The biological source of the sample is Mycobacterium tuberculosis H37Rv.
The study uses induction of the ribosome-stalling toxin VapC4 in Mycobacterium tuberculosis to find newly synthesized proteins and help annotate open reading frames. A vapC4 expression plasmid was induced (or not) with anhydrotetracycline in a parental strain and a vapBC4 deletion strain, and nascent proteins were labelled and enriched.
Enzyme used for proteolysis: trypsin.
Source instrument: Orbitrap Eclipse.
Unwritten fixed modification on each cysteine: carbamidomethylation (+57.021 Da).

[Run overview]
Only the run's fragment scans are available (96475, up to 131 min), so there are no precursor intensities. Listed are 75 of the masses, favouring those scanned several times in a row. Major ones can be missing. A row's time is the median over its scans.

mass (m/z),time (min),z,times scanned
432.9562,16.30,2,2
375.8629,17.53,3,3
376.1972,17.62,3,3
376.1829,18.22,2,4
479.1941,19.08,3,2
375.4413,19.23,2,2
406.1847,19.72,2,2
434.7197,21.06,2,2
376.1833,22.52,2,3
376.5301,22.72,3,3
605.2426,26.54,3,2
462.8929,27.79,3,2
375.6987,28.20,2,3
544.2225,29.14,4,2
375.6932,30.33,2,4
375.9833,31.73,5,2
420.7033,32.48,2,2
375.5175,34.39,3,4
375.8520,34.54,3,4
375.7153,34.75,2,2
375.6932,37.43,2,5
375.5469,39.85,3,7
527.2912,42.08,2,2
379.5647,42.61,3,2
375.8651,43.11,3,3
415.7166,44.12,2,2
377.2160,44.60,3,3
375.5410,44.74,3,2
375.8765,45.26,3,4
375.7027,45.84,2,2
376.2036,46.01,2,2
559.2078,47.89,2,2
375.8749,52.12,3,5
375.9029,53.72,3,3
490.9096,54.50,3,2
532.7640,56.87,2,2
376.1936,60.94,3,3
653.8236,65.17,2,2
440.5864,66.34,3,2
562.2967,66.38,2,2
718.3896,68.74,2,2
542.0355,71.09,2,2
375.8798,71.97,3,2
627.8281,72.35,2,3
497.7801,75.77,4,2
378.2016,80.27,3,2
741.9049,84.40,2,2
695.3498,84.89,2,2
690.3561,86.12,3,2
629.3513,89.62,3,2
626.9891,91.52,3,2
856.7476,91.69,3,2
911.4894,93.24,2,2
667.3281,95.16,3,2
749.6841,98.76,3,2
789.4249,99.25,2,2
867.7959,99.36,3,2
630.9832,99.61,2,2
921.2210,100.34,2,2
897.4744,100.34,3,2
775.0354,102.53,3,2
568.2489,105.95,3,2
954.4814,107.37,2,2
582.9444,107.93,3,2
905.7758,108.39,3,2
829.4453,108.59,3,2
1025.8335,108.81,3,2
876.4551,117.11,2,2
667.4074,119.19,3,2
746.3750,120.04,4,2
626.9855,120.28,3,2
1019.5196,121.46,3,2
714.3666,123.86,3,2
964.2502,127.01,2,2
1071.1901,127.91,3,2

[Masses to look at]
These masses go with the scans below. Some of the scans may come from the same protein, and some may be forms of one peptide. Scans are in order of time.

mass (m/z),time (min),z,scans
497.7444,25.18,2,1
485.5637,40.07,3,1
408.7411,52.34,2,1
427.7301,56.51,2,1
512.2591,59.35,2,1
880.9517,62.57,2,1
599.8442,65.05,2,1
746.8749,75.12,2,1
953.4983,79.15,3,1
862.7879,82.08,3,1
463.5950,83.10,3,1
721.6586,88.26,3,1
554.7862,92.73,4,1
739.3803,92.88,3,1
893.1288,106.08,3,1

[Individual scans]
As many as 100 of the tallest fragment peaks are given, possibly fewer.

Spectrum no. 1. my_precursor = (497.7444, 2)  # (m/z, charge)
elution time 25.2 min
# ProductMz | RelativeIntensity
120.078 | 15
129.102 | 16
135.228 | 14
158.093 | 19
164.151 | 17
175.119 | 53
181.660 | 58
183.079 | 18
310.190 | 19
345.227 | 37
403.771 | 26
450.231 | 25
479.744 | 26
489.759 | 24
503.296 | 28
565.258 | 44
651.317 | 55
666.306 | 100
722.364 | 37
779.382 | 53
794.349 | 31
Putative peptide: GSALTDSSTR - 99%
Assignments: 158.093 (y1-NH3); 175.119 (y1); 450.231 (y4); 565.258 (y5); 666.306 (y6)

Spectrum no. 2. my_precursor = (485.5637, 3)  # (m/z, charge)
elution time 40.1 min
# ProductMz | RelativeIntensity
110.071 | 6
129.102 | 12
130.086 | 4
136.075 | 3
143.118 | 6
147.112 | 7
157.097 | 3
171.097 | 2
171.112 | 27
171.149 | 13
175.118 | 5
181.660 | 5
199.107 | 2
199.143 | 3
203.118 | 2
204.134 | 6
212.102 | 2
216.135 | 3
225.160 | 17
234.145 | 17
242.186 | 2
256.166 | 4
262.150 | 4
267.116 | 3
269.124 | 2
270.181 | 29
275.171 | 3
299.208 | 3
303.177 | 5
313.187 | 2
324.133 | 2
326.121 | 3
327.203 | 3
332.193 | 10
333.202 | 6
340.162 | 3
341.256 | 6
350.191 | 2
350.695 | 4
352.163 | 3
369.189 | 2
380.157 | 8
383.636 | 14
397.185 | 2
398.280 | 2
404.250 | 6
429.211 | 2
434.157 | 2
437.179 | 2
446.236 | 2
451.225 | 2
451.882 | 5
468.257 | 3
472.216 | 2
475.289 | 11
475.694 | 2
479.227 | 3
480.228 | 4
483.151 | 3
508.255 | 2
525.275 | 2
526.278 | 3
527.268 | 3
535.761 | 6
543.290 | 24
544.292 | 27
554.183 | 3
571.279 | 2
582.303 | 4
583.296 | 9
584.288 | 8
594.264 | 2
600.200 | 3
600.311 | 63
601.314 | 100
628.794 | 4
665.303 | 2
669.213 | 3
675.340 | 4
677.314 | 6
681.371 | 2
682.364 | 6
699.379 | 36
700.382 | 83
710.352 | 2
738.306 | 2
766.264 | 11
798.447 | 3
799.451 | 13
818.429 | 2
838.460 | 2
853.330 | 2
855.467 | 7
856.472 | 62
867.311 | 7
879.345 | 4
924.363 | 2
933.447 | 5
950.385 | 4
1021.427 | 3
Putative peptide: TPDAHDDDIAAVSK - 90%
Assignments: 110.071 (imm(H)); 129.102 (y1-H2O); 130.086 (y1-NH3); 147.112 (y1); 171.112 (a2); 199.107 (b2); 216.135 (y2-H2O); 234.145 (y2); 404.250 (y4); 434.157 (b8²⁺); 451.882 (y13³⁺); 475.289 (y5); 535.761 (y10²⁺); 571.279 (y11²⁺); 628.794 (y12²⁺); 677.314 (y13²⁺); 818.429 (y8); 867.311 (b8); 933.447 (y9)
Likely co-fragmented peptide: IGVVGPNGAGK, 2+, precursor 484.78. Ions: 204.134 (y2); 270.181 (b3); 275.171 (y3); 332.193 (y4); 446.236 (y5); 543.290 (y6); 600.311 (y7); 699.379 (y8); 798.447 (y9); 855.467 (y10)

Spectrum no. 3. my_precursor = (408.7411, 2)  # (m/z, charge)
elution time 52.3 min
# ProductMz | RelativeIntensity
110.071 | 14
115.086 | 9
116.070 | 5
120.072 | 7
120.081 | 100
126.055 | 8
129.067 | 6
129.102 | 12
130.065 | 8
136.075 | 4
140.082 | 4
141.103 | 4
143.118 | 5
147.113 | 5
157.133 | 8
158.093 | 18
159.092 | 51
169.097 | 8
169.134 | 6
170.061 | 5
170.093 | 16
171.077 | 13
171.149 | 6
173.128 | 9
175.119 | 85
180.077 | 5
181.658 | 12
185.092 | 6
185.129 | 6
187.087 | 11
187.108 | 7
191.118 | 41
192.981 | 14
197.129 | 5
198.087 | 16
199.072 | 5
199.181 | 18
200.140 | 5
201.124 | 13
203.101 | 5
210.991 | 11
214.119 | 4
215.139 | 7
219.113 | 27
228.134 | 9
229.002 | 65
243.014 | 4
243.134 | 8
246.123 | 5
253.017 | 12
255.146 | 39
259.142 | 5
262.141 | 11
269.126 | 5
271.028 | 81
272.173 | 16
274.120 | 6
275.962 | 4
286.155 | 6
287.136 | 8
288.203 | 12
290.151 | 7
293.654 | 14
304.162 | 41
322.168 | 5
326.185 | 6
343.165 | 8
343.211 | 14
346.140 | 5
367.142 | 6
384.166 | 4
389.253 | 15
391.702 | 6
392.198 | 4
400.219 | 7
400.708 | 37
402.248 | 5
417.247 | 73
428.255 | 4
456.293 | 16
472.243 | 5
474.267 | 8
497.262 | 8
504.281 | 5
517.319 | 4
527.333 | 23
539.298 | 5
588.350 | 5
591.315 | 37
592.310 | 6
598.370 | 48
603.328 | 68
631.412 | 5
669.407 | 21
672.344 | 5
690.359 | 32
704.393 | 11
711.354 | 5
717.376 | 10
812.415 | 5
Putative peptide: FAAALAPR - 99%
Assignments: 120.081 (imm(F)); 158.093 (y1-NH3); 175.119 (y1); 191.118 (a2); 214.119 (int(AAA)); 219.113 (b2); 255.146 (y2-NH3); 272.173 (y2); 290.151 (b3); 326.185 (y3-NH3); 343.211 (y3); 456.293 (y4); 474.267 (b5); 527.333 (y5); 598.370 (y6); 669.407 (y7)

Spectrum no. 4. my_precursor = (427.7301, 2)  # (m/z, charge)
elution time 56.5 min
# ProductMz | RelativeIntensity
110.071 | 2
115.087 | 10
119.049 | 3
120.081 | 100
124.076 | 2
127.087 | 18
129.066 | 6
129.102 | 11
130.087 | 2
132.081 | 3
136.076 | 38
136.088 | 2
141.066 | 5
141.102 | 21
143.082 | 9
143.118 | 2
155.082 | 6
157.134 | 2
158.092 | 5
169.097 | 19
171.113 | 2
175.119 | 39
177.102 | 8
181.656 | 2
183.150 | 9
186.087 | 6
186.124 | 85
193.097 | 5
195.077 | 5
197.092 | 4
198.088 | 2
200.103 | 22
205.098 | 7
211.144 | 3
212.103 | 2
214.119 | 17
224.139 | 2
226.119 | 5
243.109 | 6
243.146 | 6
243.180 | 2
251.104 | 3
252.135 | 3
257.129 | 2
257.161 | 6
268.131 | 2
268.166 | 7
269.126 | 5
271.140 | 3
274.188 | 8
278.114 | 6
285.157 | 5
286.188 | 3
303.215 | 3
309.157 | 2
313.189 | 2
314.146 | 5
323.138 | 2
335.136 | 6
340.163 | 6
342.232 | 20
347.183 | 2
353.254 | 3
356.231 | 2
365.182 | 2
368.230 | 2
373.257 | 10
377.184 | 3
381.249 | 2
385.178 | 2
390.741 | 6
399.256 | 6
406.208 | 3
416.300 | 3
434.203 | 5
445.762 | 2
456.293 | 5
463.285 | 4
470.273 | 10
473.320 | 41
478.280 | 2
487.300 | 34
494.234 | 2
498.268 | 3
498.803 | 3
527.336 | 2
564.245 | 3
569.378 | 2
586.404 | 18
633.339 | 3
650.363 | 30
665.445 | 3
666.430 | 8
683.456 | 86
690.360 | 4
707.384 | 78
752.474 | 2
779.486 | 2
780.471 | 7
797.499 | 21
Putative peptide: FGYNVVR - 99%
Assignments: 120.081 (imm(F)); 136.076 (imm(Y)); 158.092 (y1-NH3); 175.119 (y1); 177.102 (a2); 205.098 (b2); 257.161 (y2-NH3); 274.188 (y2); 313.189 (int(NVV)); 335.136 (int(GYN)); 340.163 (a3); 356.231 (y3-NH3); 373.257 (y3); 377.184 (int(YNV)); 434.203 (int(GYNV)); 470.273 (y4-NH3); 487.300 (y4); 564.245 (b5-NH3); 633.339 (y5-NH3); 650.363 (y5); 690.360 (y6-NH3); 707.384 (y6)

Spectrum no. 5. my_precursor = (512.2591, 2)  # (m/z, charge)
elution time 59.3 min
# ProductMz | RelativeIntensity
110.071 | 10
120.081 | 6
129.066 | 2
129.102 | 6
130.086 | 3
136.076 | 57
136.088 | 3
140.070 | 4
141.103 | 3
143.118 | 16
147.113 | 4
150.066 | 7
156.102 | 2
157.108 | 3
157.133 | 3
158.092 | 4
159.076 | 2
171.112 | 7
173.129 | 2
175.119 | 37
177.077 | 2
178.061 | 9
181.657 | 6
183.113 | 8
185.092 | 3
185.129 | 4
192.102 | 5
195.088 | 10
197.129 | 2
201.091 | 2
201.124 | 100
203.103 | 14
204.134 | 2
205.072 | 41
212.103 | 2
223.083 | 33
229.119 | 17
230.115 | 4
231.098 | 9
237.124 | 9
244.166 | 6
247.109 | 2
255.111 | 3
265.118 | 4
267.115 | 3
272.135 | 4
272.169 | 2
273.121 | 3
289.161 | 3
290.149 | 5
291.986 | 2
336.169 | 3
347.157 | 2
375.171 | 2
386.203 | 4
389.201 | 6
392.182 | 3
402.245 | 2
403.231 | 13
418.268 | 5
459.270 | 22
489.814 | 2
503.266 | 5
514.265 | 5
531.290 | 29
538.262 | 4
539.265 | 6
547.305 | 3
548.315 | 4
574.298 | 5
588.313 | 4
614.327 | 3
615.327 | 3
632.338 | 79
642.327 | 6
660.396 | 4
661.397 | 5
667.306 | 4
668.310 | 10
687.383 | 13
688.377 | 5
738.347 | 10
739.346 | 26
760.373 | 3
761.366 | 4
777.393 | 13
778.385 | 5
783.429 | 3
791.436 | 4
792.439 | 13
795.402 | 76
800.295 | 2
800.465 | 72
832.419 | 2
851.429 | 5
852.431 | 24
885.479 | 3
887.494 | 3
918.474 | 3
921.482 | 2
Putative peptide: DLYTQIDR - 99%
Assignments: 136.076 (imm(Y)); 157.108 (y1-H2O); 158.092 (y1-NH3); 175.119 (y1); 201.124 (a2); 212.103 (int(TQ-H2O)); 229.119 (b2); 230.115 (int(TQ)); 237.124 (int(YT-CO)); 247.109 (int(YT-H2O)); 265.118 (int(YT)); 272.135 (y2-H2O); 273.121 (y2-NH3); 290.149 (y2); 386.203 (y3-NH3); 389.201 (y6-H2O²⁺); 392.182 (b3); 403.231 (y3); 514.265 (y4-NH3); 531.290 (y4); 614.327 (y5-H2O); 632.338 (y5); 777.393 (y6-H2O); 795.402 (y6)

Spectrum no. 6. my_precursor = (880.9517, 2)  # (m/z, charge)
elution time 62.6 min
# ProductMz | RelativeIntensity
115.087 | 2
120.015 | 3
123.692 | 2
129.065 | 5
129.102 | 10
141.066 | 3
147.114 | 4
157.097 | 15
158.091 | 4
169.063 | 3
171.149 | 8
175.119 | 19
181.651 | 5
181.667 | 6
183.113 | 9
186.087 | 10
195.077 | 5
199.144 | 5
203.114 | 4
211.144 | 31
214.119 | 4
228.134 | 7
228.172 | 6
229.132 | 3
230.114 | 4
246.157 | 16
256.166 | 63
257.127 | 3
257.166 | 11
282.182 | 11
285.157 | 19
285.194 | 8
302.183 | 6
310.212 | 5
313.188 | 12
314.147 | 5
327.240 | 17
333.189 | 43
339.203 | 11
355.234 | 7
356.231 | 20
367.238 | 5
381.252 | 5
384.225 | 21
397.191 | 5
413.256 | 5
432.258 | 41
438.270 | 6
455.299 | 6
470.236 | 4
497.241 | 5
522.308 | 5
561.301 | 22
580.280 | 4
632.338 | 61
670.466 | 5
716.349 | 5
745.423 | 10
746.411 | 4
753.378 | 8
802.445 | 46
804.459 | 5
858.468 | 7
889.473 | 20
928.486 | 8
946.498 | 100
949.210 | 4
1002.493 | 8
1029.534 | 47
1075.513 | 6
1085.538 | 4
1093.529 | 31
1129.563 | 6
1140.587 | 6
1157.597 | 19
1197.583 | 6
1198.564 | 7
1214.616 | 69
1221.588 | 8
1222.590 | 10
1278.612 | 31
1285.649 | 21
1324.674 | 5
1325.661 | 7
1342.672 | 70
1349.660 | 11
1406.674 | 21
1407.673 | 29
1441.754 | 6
Putative peptide: VGVVGAGQM[Oxidation]GSGIAEVSAR - 99%
Assignments: 129.065 (int(GA)); 129.102 (a2); 157.097 (b2); 158.091 (y1-NH3); 171.149 (int(VV-CO)); 175.119 (y1); 186.087 (int(GQ)); 199.144 (int(VV)); 228.134 (int(VGA)); 228.172 (a3); 229.132 (y2-NH3); 246.157 (y2); 256.166 (b3); 257.127 (int(AGQ)); 285.157 (int(VGAG)); 313.188 (int(GVVG)); 314.147 (int(GAGQ)); 327.240 (a4); 333.189 (y3); 355.234 (b4); 432.258 (y4); 522.308 (b7-H2O); 561.301 (y5); 632.338 (y6); 745.423 (y7); 753.378 (y16²⁺); 802.445 (y8); 889.473 (y9); 928.486 (y10-H2O); 946.498 (y10); 1029.534 (y11-CH4SO); 1075.513 (y11-H2O); 1093.529 (y11); 1129.563 (b13); 1157.597 (y12-CH4SO); 1214.616 (y13-CH4SO); 1221.588 (y12); 1222.590 (y12 M+1); 1278.612 (y13); 1285.649 (y14-CH4SO); 1342.672 (y15-CH4SO); 1349.660 (y14); 1406.674 (y15); 1407.673 (y15 M+1)

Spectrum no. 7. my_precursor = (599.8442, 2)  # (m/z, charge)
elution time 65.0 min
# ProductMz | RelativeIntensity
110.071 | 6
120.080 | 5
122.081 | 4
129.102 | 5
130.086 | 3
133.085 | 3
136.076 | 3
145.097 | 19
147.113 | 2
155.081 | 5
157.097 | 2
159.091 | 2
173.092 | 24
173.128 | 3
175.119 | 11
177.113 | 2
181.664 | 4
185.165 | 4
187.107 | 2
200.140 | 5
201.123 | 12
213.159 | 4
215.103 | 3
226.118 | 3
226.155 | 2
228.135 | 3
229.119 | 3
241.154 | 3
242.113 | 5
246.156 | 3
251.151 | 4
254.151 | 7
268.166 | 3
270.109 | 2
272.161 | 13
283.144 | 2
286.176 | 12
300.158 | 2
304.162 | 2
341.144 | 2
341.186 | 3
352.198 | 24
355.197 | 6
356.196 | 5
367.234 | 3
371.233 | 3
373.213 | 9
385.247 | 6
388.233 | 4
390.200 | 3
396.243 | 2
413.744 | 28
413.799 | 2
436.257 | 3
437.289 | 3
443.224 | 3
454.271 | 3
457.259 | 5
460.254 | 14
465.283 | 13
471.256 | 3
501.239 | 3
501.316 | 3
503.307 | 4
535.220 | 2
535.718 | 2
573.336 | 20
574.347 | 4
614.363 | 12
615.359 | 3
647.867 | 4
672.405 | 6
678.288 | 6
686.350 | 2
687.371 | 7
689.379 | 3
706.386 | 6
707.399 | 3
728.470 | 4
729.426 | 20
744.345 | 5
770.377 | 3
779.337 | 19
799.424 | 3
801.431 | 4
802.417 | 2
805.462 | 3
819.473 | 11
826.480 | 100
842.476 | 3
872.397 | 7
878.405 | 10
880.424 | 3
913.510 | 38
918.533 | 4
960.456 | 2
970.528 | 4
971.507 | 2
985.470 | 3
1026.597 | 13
Putative peptide: TALSPGVLSPTR - 99%
Assignments: 129.102 (int(GV-CO)); 145.097 (a2); 155.081 (b2-H2O); 157.097 (int(GV)); 173.092 (b2); 173.128 (int(LS-CO)); 175.119 (y1); 185.165 (int(VL-CO)); 201.123 (int(LS)); 213.159 (int(VL)); 242.113 (int(SPG)); 254.151 (int(PGV)); 268.166 (b3-H2O); 272.161 (int(ALS)); 286.176 (b3); 355.197 (b4-H2O); 356.196 (y3-NH3); 367.234 (int(PGVL)); 413.744 (y8²⁺); 443.224 (y4-NH3); 457.259 (y9²⁺); 460.254 (y4); 573.336 (y5); 672.405 (y6); 729.426 (y7); 913.510 (y9); 1026.597 (y10)
Likely co-fragmented peptide: LTHIPSGIVVTCQNEK, 3+, precursor 599.32. Ions: 147.113 (y1); 352.198 (b3); 390.200 (y3); 465.283 (b4); 678.288 (y5); 706.386 (b7); 779.337 (y6); 819.473 (b8); 878.405 (y7)

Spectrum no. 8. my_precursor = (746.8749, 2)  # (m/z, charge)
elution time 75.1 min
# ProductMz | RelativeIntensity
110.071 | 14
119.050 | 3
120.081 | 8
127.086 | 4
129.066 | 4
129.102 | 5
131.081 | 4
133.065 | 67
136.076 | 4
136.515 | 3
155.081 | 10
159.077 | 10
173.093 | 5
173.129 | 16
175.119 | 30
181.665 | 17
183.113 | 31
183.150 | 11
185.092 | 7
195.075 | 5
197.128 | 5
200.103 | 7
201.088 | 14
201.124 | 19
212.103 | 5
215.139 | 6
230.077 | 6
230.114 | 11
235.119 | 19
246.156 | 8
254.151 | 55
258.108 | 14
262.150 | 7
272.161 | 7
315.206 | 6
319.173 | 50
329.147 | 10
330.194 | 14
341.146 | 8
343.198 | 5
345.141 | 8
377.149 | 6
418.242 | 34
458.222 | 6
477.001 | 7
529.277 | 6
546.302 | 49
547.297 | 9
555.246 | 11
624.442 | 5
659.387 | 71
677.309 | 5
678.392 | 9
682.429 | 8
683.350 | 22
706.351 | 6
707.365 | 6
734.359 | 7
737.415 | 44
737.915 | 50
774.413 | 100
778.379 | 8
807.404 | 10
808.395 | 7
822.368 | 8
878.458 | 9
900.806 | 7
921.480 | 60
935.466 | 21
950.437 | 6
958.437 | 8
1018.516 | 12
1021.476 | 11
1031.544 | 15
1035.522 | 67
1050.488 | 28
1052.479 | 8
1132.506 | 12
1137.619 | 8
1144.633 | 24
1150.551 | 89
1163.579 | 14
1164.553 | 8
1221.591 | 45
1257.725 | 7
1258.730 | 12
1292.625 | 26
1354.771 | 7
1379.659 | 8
Putative peptide: LSAADNFDIQVGSR - 99%
Assignments: 120.081 (imm(F)); 131.081 (int(SA-CO)); 159.077 (int(SA)); 173.129 (a2); 175.119 (y1); 183.113 (b2-H2O); 201.124 (b2); 212.103 (int(SAA-H2O)); 230.077 (int(DN)); 230.114 (int(SAA)); 254.151 (b3-H2O); 258.108 (int(AAD)); 262.150 (y2); 272.161 (b3); 315.206 (a4); 319.173 (y3); 343.198 (b4); 345.141 (int(SAAD)); 377.149 (int(DNF)); 418.242 (y4); 458.222 (b5); 529.277 (y5-NH3); 546.302 (y5); 555.246 (b6-NH3); 659.387 (y6); 774.413 (y7); 921.480 (y8); 1035.522 (y9); 1150.551 (y10); 1221.591 (y11); 1292.625 (y12); 1379.659 (y13)
Likely co-fragmented peptide: GAAELDGATATDMLR, 2+, precursor 746.36. Ions: 129.066 (b2); 200.103 (b3); 329.147 (b4); 706.351 (y6); 807.404 (y7); 935.466 (y9); 1050.488 (y10); 1163.579 (y11)

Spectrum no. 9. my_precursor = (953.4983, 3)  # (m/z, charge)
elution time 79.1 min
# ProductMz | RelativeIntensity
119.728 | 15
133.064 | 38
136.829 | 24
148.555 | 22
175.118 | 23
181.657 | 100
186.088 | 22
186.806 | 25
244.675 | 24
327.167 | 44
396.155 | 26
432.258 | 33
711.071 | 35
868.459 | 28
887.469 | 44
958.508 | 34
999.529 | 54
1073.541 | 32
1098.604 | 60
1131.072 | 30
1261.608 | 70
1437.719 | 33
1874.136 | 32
Putative peptide: DRIGTANATVVVTGGALSTDAGNQGVSVAR selected as M+1 - 90%
Assignments: 175.118 (y1); 186.088 (int(AN)); 432.258 (y4); 887.469 (y9); 958.508 (y10); 999.529 (b10); 1073.541 (y11); 1098.604 (b11); 1261.608 (y13)

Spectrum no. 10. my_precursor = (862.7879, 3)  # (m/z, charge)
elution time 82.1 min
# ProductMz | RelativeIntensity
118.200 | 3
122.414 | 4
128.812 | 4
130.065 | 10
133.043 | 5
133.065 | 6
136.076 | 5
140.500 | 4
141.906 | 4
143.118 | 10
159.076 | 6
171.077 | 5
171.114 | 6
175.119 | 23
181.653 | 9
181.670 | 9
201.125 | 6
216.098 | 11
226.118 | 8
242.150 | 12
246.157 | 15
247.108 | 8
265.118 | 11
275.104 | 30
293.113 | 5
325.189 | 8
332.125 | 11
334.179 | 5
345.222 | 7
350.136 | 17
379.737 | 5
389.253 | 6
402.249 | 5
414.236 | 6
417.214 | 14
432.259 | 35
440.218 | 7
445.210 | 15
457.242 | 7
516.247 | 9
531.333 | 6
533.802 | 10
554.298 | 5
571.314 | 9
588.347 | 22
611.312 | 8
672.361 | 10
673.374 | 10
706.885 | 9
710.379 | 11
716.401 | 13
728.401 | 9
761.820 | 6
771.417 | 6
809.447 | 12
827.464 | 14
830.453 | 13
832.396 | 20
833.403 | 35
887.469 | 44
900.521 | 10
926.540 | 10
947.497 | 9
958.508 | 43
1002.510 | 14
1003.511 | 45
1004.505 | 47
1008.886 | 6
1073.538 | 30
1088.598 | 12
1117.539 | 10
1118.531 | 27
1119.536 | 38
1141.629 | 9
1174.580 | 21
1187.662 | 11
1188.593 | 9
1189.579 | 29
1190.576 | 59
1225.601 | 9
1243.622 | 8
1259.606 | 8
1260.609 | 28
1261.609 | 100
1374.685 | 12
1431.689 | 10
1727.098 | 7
Putative peptide: IGTANATVVVTGGALSTDAGNQGVSVAR - 99%
Assignments: 143.118 (a2); 159.076 (int(GT)); 171.114 (b2); 175.119 (y1); 201.125 (int(TV)); 216.098 (int(TGG)); 242.150 (int(GAL)); 246.157 (y2); 325.189 (b4-H2O); 345.222 (y3); 432.259 (y4); 440.218 (b5-NH3); 457.242 (b5); 531.333 (y5); 571.314 (y6-NH3); 588.347 (y6); 611.312 (b7-H2O); 710.379 (b8-H2O); 716.401 (y7); 728.401 (b8); 809.447 (b9-H2O); 827.464 (b9); 830.453 (y8); 887.469 (y9); 926.540 (b10); 958.508 (y10); 1073.538 (y11); 1141.629 (b13); 1174.580 (y12); 1243.622 (y13-H2O); 1261.609 (y13); 1374.685 (y14)
Likely co-fragmented peptide: EYGLAADGICGPETLR, 2+, precursor 861.41. Ions: 293.113 (b2); 350.136 (b3); 389.253 (y3); 832.396 (y7); 1002.510 (y9); 1117.539 (y10); 1259.606 (y12)

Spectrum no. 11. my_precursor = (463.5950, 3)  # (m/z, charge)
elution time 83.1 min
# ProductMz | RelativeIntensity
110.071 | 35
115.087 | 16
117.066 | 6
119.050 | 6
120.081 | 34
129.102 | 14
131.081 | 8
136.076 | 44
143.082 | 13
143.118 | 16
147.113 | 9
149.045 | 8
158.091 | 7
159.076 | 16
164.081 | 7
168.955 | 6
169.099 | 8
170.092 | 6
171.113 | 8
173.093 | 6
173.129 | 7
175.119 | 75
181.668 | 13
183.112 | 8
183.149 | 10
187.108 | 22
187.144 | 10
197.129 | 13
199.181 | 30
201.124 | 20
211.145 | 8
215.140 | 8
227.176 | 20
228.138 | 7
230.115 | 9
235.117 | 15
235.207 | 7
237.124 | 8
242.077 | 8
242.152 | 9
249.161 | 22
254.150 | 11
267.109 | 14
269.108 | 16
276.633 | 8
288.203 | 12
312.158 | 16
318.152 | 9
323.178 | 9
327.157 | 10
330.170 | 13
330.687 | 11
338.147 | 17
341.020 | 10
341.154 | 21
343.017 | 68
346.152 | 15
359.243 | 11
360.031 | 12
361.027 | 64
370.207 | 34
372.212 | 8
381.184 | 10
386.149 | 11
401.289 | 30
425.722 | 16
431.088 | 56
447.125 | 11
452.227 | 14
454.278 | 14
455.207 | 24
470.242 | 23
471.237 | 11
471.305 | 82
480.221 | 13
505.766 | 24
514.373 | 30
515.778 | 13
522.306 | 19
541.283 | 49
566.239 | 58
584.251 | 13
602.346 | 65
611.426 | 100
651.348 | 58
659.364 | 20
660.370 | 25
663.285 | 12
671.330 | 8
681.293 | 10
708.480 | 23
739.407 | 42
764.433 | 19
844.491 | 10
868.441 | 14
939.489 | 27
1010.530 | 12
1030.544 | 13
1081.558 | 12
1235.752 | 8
Putative peptide: EPHYGPPPLLLR - 99%
Assignments: 110.071 (imm(H)); 136.076 (imm(Y)); 158.091 (y1-NH3); 175.119 (y1); 288.203 (y2); 341.154 (b6²⁺); 346.152 (b3-H2O); 401.289 (y3); 455.207 (int(PHYG)); 514.373 (y4); 566.239 (b5-H2O); 584.251 (b5); 611.426 (y5); 663.285 (b6-H2O); 708.480 (y6)
Likely co-fragmented peptide: LTDLSAAVAAAEHMPAKR, 4+, precursor 463.75. Ions: 215.140 (b2); 330.170 (b3); 471.305 (y4); 602.346 (y5); 739.407 (y6); 939.489 (y8); 1010.530 (y9); 1081.558 (y10)

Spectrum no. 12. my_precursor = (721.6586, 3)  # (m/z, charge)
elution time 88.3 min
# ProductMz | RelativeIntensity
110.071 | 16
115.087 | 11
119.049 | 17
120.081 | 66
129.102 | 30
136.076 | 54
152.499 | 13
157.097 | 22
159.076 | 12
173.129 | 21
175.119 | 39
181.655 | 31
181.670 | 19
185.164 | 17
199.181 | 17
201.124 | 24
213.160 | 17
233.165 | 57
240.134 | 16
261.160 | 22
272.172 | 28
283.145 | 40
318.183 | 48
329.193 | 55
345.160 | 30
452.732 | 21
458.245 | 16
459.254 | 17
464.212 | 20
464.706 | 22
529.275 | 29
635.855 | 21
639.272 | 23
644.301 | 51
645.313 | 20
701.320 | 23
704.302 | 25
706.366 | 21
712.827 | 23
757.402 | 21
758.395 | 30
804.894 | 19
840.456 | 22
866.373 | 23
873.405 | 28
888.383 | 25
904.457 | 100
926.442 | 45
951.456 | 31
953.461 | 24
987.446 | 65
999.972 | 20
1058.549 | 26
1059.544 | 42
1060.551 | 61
Putative peptide: ADADMAAEISTVDDIDAEPGR selected as M+1 - 90%
Assignments: 159.076 (a2); 175.119 (y1); 329.193 (y3); 458.245 (y4); 529.275 (y5); 644.301 (y6); 888.383 (b9); 987.446 (y9)

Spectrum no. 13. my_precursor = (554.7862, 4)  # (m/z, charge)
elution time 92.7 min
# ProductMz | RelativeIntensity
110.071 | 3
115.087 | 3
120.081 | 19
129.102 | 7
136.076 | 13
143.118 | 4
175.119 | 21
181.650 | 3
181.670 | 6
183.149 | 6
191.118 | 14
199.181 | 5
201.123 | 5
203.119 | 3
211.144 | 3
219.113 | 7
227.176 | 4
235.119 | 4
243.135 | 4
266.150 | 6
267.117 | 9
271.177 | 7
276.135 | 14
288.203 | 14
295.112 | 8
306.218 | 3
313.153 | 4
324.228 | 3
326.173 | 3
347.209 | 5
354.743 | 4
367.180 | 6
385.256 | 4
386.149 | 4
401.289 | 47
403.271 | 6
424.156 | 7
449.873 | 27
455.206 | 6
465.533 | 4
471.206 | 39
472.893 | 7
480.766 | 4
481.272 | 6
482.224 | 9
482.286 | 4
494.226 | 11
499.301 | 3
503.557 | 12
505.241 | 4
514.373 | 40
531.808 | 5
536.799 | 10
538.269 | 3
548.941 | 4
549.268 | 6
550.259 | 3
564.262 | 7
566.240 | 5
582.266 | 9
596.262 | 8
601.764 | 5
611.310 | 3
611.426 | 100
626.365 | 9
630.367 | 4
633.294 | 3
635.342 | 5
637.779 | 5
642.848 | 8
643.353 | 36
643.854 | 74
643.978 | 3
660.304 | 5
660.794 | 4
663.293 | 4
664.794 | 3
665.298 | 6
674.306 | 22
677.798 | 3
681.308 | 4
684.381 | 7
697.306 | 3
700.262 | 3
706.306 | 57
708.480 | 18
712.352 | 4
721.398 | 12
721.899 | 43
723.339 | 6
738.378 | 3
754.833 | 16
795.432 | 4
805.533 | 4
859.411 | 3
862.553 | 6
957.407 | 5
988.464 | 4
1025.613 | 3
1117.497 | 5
Compared with scan 11, the neutral mass is about 827.35 Da heavier. The peaks in common include that scan's y1, y2, y3, y4, y5 and y6. Moved by the same mass, divided by the ion's charge: that scan's b6²⁺ to 754.833 (b12²⁺ here).
Putative peptide: M[Oxidation]FEEFKEPHYGPPPLLLR - 99%
Assignments: 110.071 (imm(H)); 120.081 (imm(F)); 136.076 (imm(Y)); 175.119 (y1); 183.149 (int(PL-CO)); 199.181 (int(LL-CO)); 211.144 (int(PL)); 227.176 (int(LL)); 235.119 (int(PH)); 267.117 (a2); 271.177 (y2-NH3); 288.203 (y2); 295.112 (b2); 306.218 (y5²⁺); 324.228 (int(PLL)); 354.743 (y6²⁺); 401.289 (y3); 403.271 (y7²⁺); 424.156 (b3); 455.206 (int(PHYG)); 471.206 (b11³⁺); 503.557 (b12³⁺); 514.373 (y4); 596.262 (b9²⁺); 611.426 (y5); 630.367 (y11²⁺); 677.798 (b10²⁺); 697.306 (b11-H2O²⁺); 700.262 (b5); 706.306 (b11²⁺); 708.480 (y6); 754.833 (b12²⁺); 805.533 (y7); 862.553 (y8); 957.407 (b7); 1025.613 (y9)

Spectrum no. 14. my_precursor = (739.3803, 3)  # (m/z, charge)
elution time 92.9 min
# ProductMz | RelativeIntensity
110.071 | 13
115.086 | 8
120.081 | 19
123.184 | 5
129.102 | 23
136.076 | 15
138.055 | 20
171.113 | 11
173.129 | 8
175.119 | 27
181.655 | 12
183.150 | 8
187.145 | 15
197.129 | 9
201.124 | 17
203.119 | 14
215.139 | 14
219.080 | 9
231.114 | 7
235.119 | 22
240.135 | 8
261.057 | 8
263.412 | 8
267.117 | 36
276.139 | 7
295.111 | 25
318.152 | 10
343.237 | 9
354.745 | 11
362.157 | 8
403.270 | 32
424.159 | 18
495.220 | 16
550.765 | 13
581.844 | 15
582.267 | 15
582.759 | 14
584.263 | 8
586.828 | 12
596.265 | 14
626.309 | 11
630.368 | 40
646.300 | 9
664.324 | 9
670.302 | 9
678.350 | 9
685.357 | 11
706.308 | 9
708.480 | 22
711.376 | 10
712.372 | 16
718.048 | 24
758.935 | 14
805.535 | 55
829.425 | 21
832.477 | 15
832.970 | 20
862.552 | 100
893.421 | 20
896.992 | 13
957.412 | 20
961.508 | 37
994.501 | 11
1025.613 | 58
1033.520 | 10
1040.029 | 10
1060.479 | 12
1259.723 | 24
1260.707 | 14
The same neutral mass as scan 13, at another charge and at about the same time. Shared peaks include scan 13's y1, y6, y6²⁺, y7, y7²⁺, y8, y9 and y11²⁺.
Putative peptide: M[Oxidation]FEEFKEPHYGPPPLLLR - 99%
Assignments: 110.071 (imm(H)); 120.081 (imm(F)); 136.076 (imm(Y)); 175.119 (y1); 231.114 (b2-CH4SO); 235.119 (int(PH)); 267.117 (a2); 295.111 (b2); 354.745 (y6²⁺); 403.270 (y7²⁺); 424.159 (b3); 581.844 (y10²⁺); 596.265 (b9²⁺); 630.368 (y11²⁺); 706.308 (b11²⁺); 708.480 (y6); 718.048 (precursor-CH4SO³⁺); 758.935 (y13²⁺); 805.535 (y7); 832.477 (y14²⁺); 862.552 (y8); 896.992 (y15²⁺); 957.412 (b7); 961.508 (y16²⁺); 1025.613 (y9); 1259.723 (y11)

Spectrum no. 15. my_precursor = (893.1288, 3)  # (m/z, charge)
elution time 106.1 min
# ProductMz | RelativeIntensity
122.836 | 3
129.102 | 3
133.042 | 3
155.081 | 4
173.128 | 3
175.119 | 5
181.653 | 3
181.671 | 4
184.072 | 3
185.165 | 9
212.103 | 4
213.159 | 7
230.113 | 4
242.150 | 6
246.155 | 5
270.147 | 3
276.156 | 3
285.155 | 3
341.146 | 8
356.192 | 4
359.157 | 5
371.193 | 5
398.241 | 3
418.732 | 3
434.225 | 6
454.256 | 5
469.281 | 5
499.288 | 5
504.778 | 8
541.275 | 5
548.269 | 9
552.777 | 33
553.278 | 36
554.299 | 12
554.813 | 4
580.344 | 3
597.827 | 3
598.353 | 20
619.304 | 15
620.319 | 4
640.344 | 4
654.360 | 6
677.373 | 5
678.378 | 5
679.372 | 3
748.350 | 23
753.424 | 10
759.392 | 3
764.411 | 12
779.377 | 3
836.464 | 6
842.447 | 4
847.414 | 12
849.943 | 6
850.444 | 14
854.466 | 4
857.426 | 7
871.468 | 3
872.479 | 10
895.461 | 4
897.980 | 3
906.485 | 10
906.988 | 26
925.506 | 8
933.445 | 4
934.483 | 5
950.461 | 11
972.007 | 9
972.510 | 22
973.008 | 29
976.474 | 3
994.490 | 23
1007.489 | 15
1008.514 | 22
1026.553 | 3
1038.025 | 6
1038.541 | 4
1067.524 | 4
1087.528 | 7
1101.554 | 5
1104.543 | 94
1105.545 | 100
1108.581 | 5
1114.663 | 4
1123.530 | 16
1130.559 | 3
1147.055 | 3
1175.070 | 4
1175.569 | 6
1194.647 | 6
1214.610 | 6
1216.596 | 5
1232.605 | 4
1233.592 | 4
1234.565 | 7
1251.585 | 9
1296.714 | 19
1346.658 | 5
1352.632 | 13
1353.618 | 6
Putative peptide: IVGQAGGAVTATVSLTQEFVEANSAEK - 99%
Assignments: 129.102 (y1-H2O); 185.165 (a2); 213.159 (b2); 276.156 (y2); 285.155 (int(VGQ)); 341.146 (int(TQE-H2O)); 356.192 (int(VGQA)); 359.157 (int(TQE)); 398.241 (b4); 434.225 (y4); 469.281 (b5); 548.269 (y5); 619.304 (y6); 654.360 (b8); 748.350 (y7); 753.424 (b9); 836.464 (b10-H2O); 847.414 (y8); 854.466 (b10); 925.506 (b11); 976.474 (y9-H2O); 994.490 (y9); 1026.553 (b12); 1067.524 (y21-H2O²⁺); 1123.530 (y10); 1194.647 (b14-H2O); 1233.592 (y11-H2O); 1234.565 (y11-NH3); 1251.585 (y11); 1352.632 (y12)
Likely co-fragmented peptide: AALDKVPALNPHQIDDLMMGCGLPGGESGFNIAR, 4+, precursor 891.94. Ions: 175.119 (y1); 246.155 (y2); 371.193 (b4); 499.288 (b5); 598.353 (b6); 677.373 (y6); 764.411 (y7); 1007.489 (y10); 1104.543 (y11)

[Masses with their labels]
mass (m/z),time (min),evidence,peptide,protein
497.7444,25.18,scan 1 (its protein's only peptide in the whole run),GSALTDSSTR,Rv1176c (rests on one peptide)
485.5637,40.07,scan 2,TPDAHDDDIAAVSK,mctB
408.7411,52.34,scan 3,FAAALAPR,mctB
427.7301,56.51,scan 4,FGYNVVR,map
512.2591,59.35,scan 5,DLYTQIDR,mctB
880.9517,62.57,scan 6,VGVVGAGQM[Oxidation]GSGIAEVSAR,fadB2
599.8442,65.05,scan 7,TALSPGVLSPTR,map
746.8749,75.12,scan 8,LSAADNFDIQVGSR,mctB
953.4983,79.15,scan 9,DRIGTANATVVVTGGALSTDAGNQGVSVAR selected as M+1,mctB
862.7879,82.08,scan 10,IGTANATVVVTGGALSTDAGNQGVSVAR,mctB
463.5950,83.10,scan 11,EPHYGPPPLLLR,fadB2
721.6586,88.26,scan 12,ADADMAAEISTVDDIDAEPGR selected as M+1,mctB
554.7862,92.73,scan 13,M[Oxidation]FEEFKEPHYGPPPLLLR,fadB2
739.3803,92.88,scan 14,M[Oxidation]FEEFKEPHYGPPPLLLR,fadB2
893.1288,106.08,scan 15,IVGQAGGAVTATVSLTQEFVEANSAEK,mctB

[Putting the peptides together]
- Scans 2, 3, 5, 8, 9, 10, 12 and 15: 8 peptides of Copper transporter MctB (mctB, P9WJ83). These scans cover residues 43-50, 62-75, 91-131, 201-238 and 262-282 of its 314 residues.
- Scans 4 and 7: 2 peptides of Methionine aminopeptidase 2 (map, P9WK19). These scans cover residues 5-16 and 194-200 of its 285 residues.
- Scans 6, 11, 13 and 14: 3 peptides of 3-hydroxybutyryl-CoA dehydrogenase (fadB2, P9WNP7). These scans cover residues 8-26 and 251-268 of its 286 residues.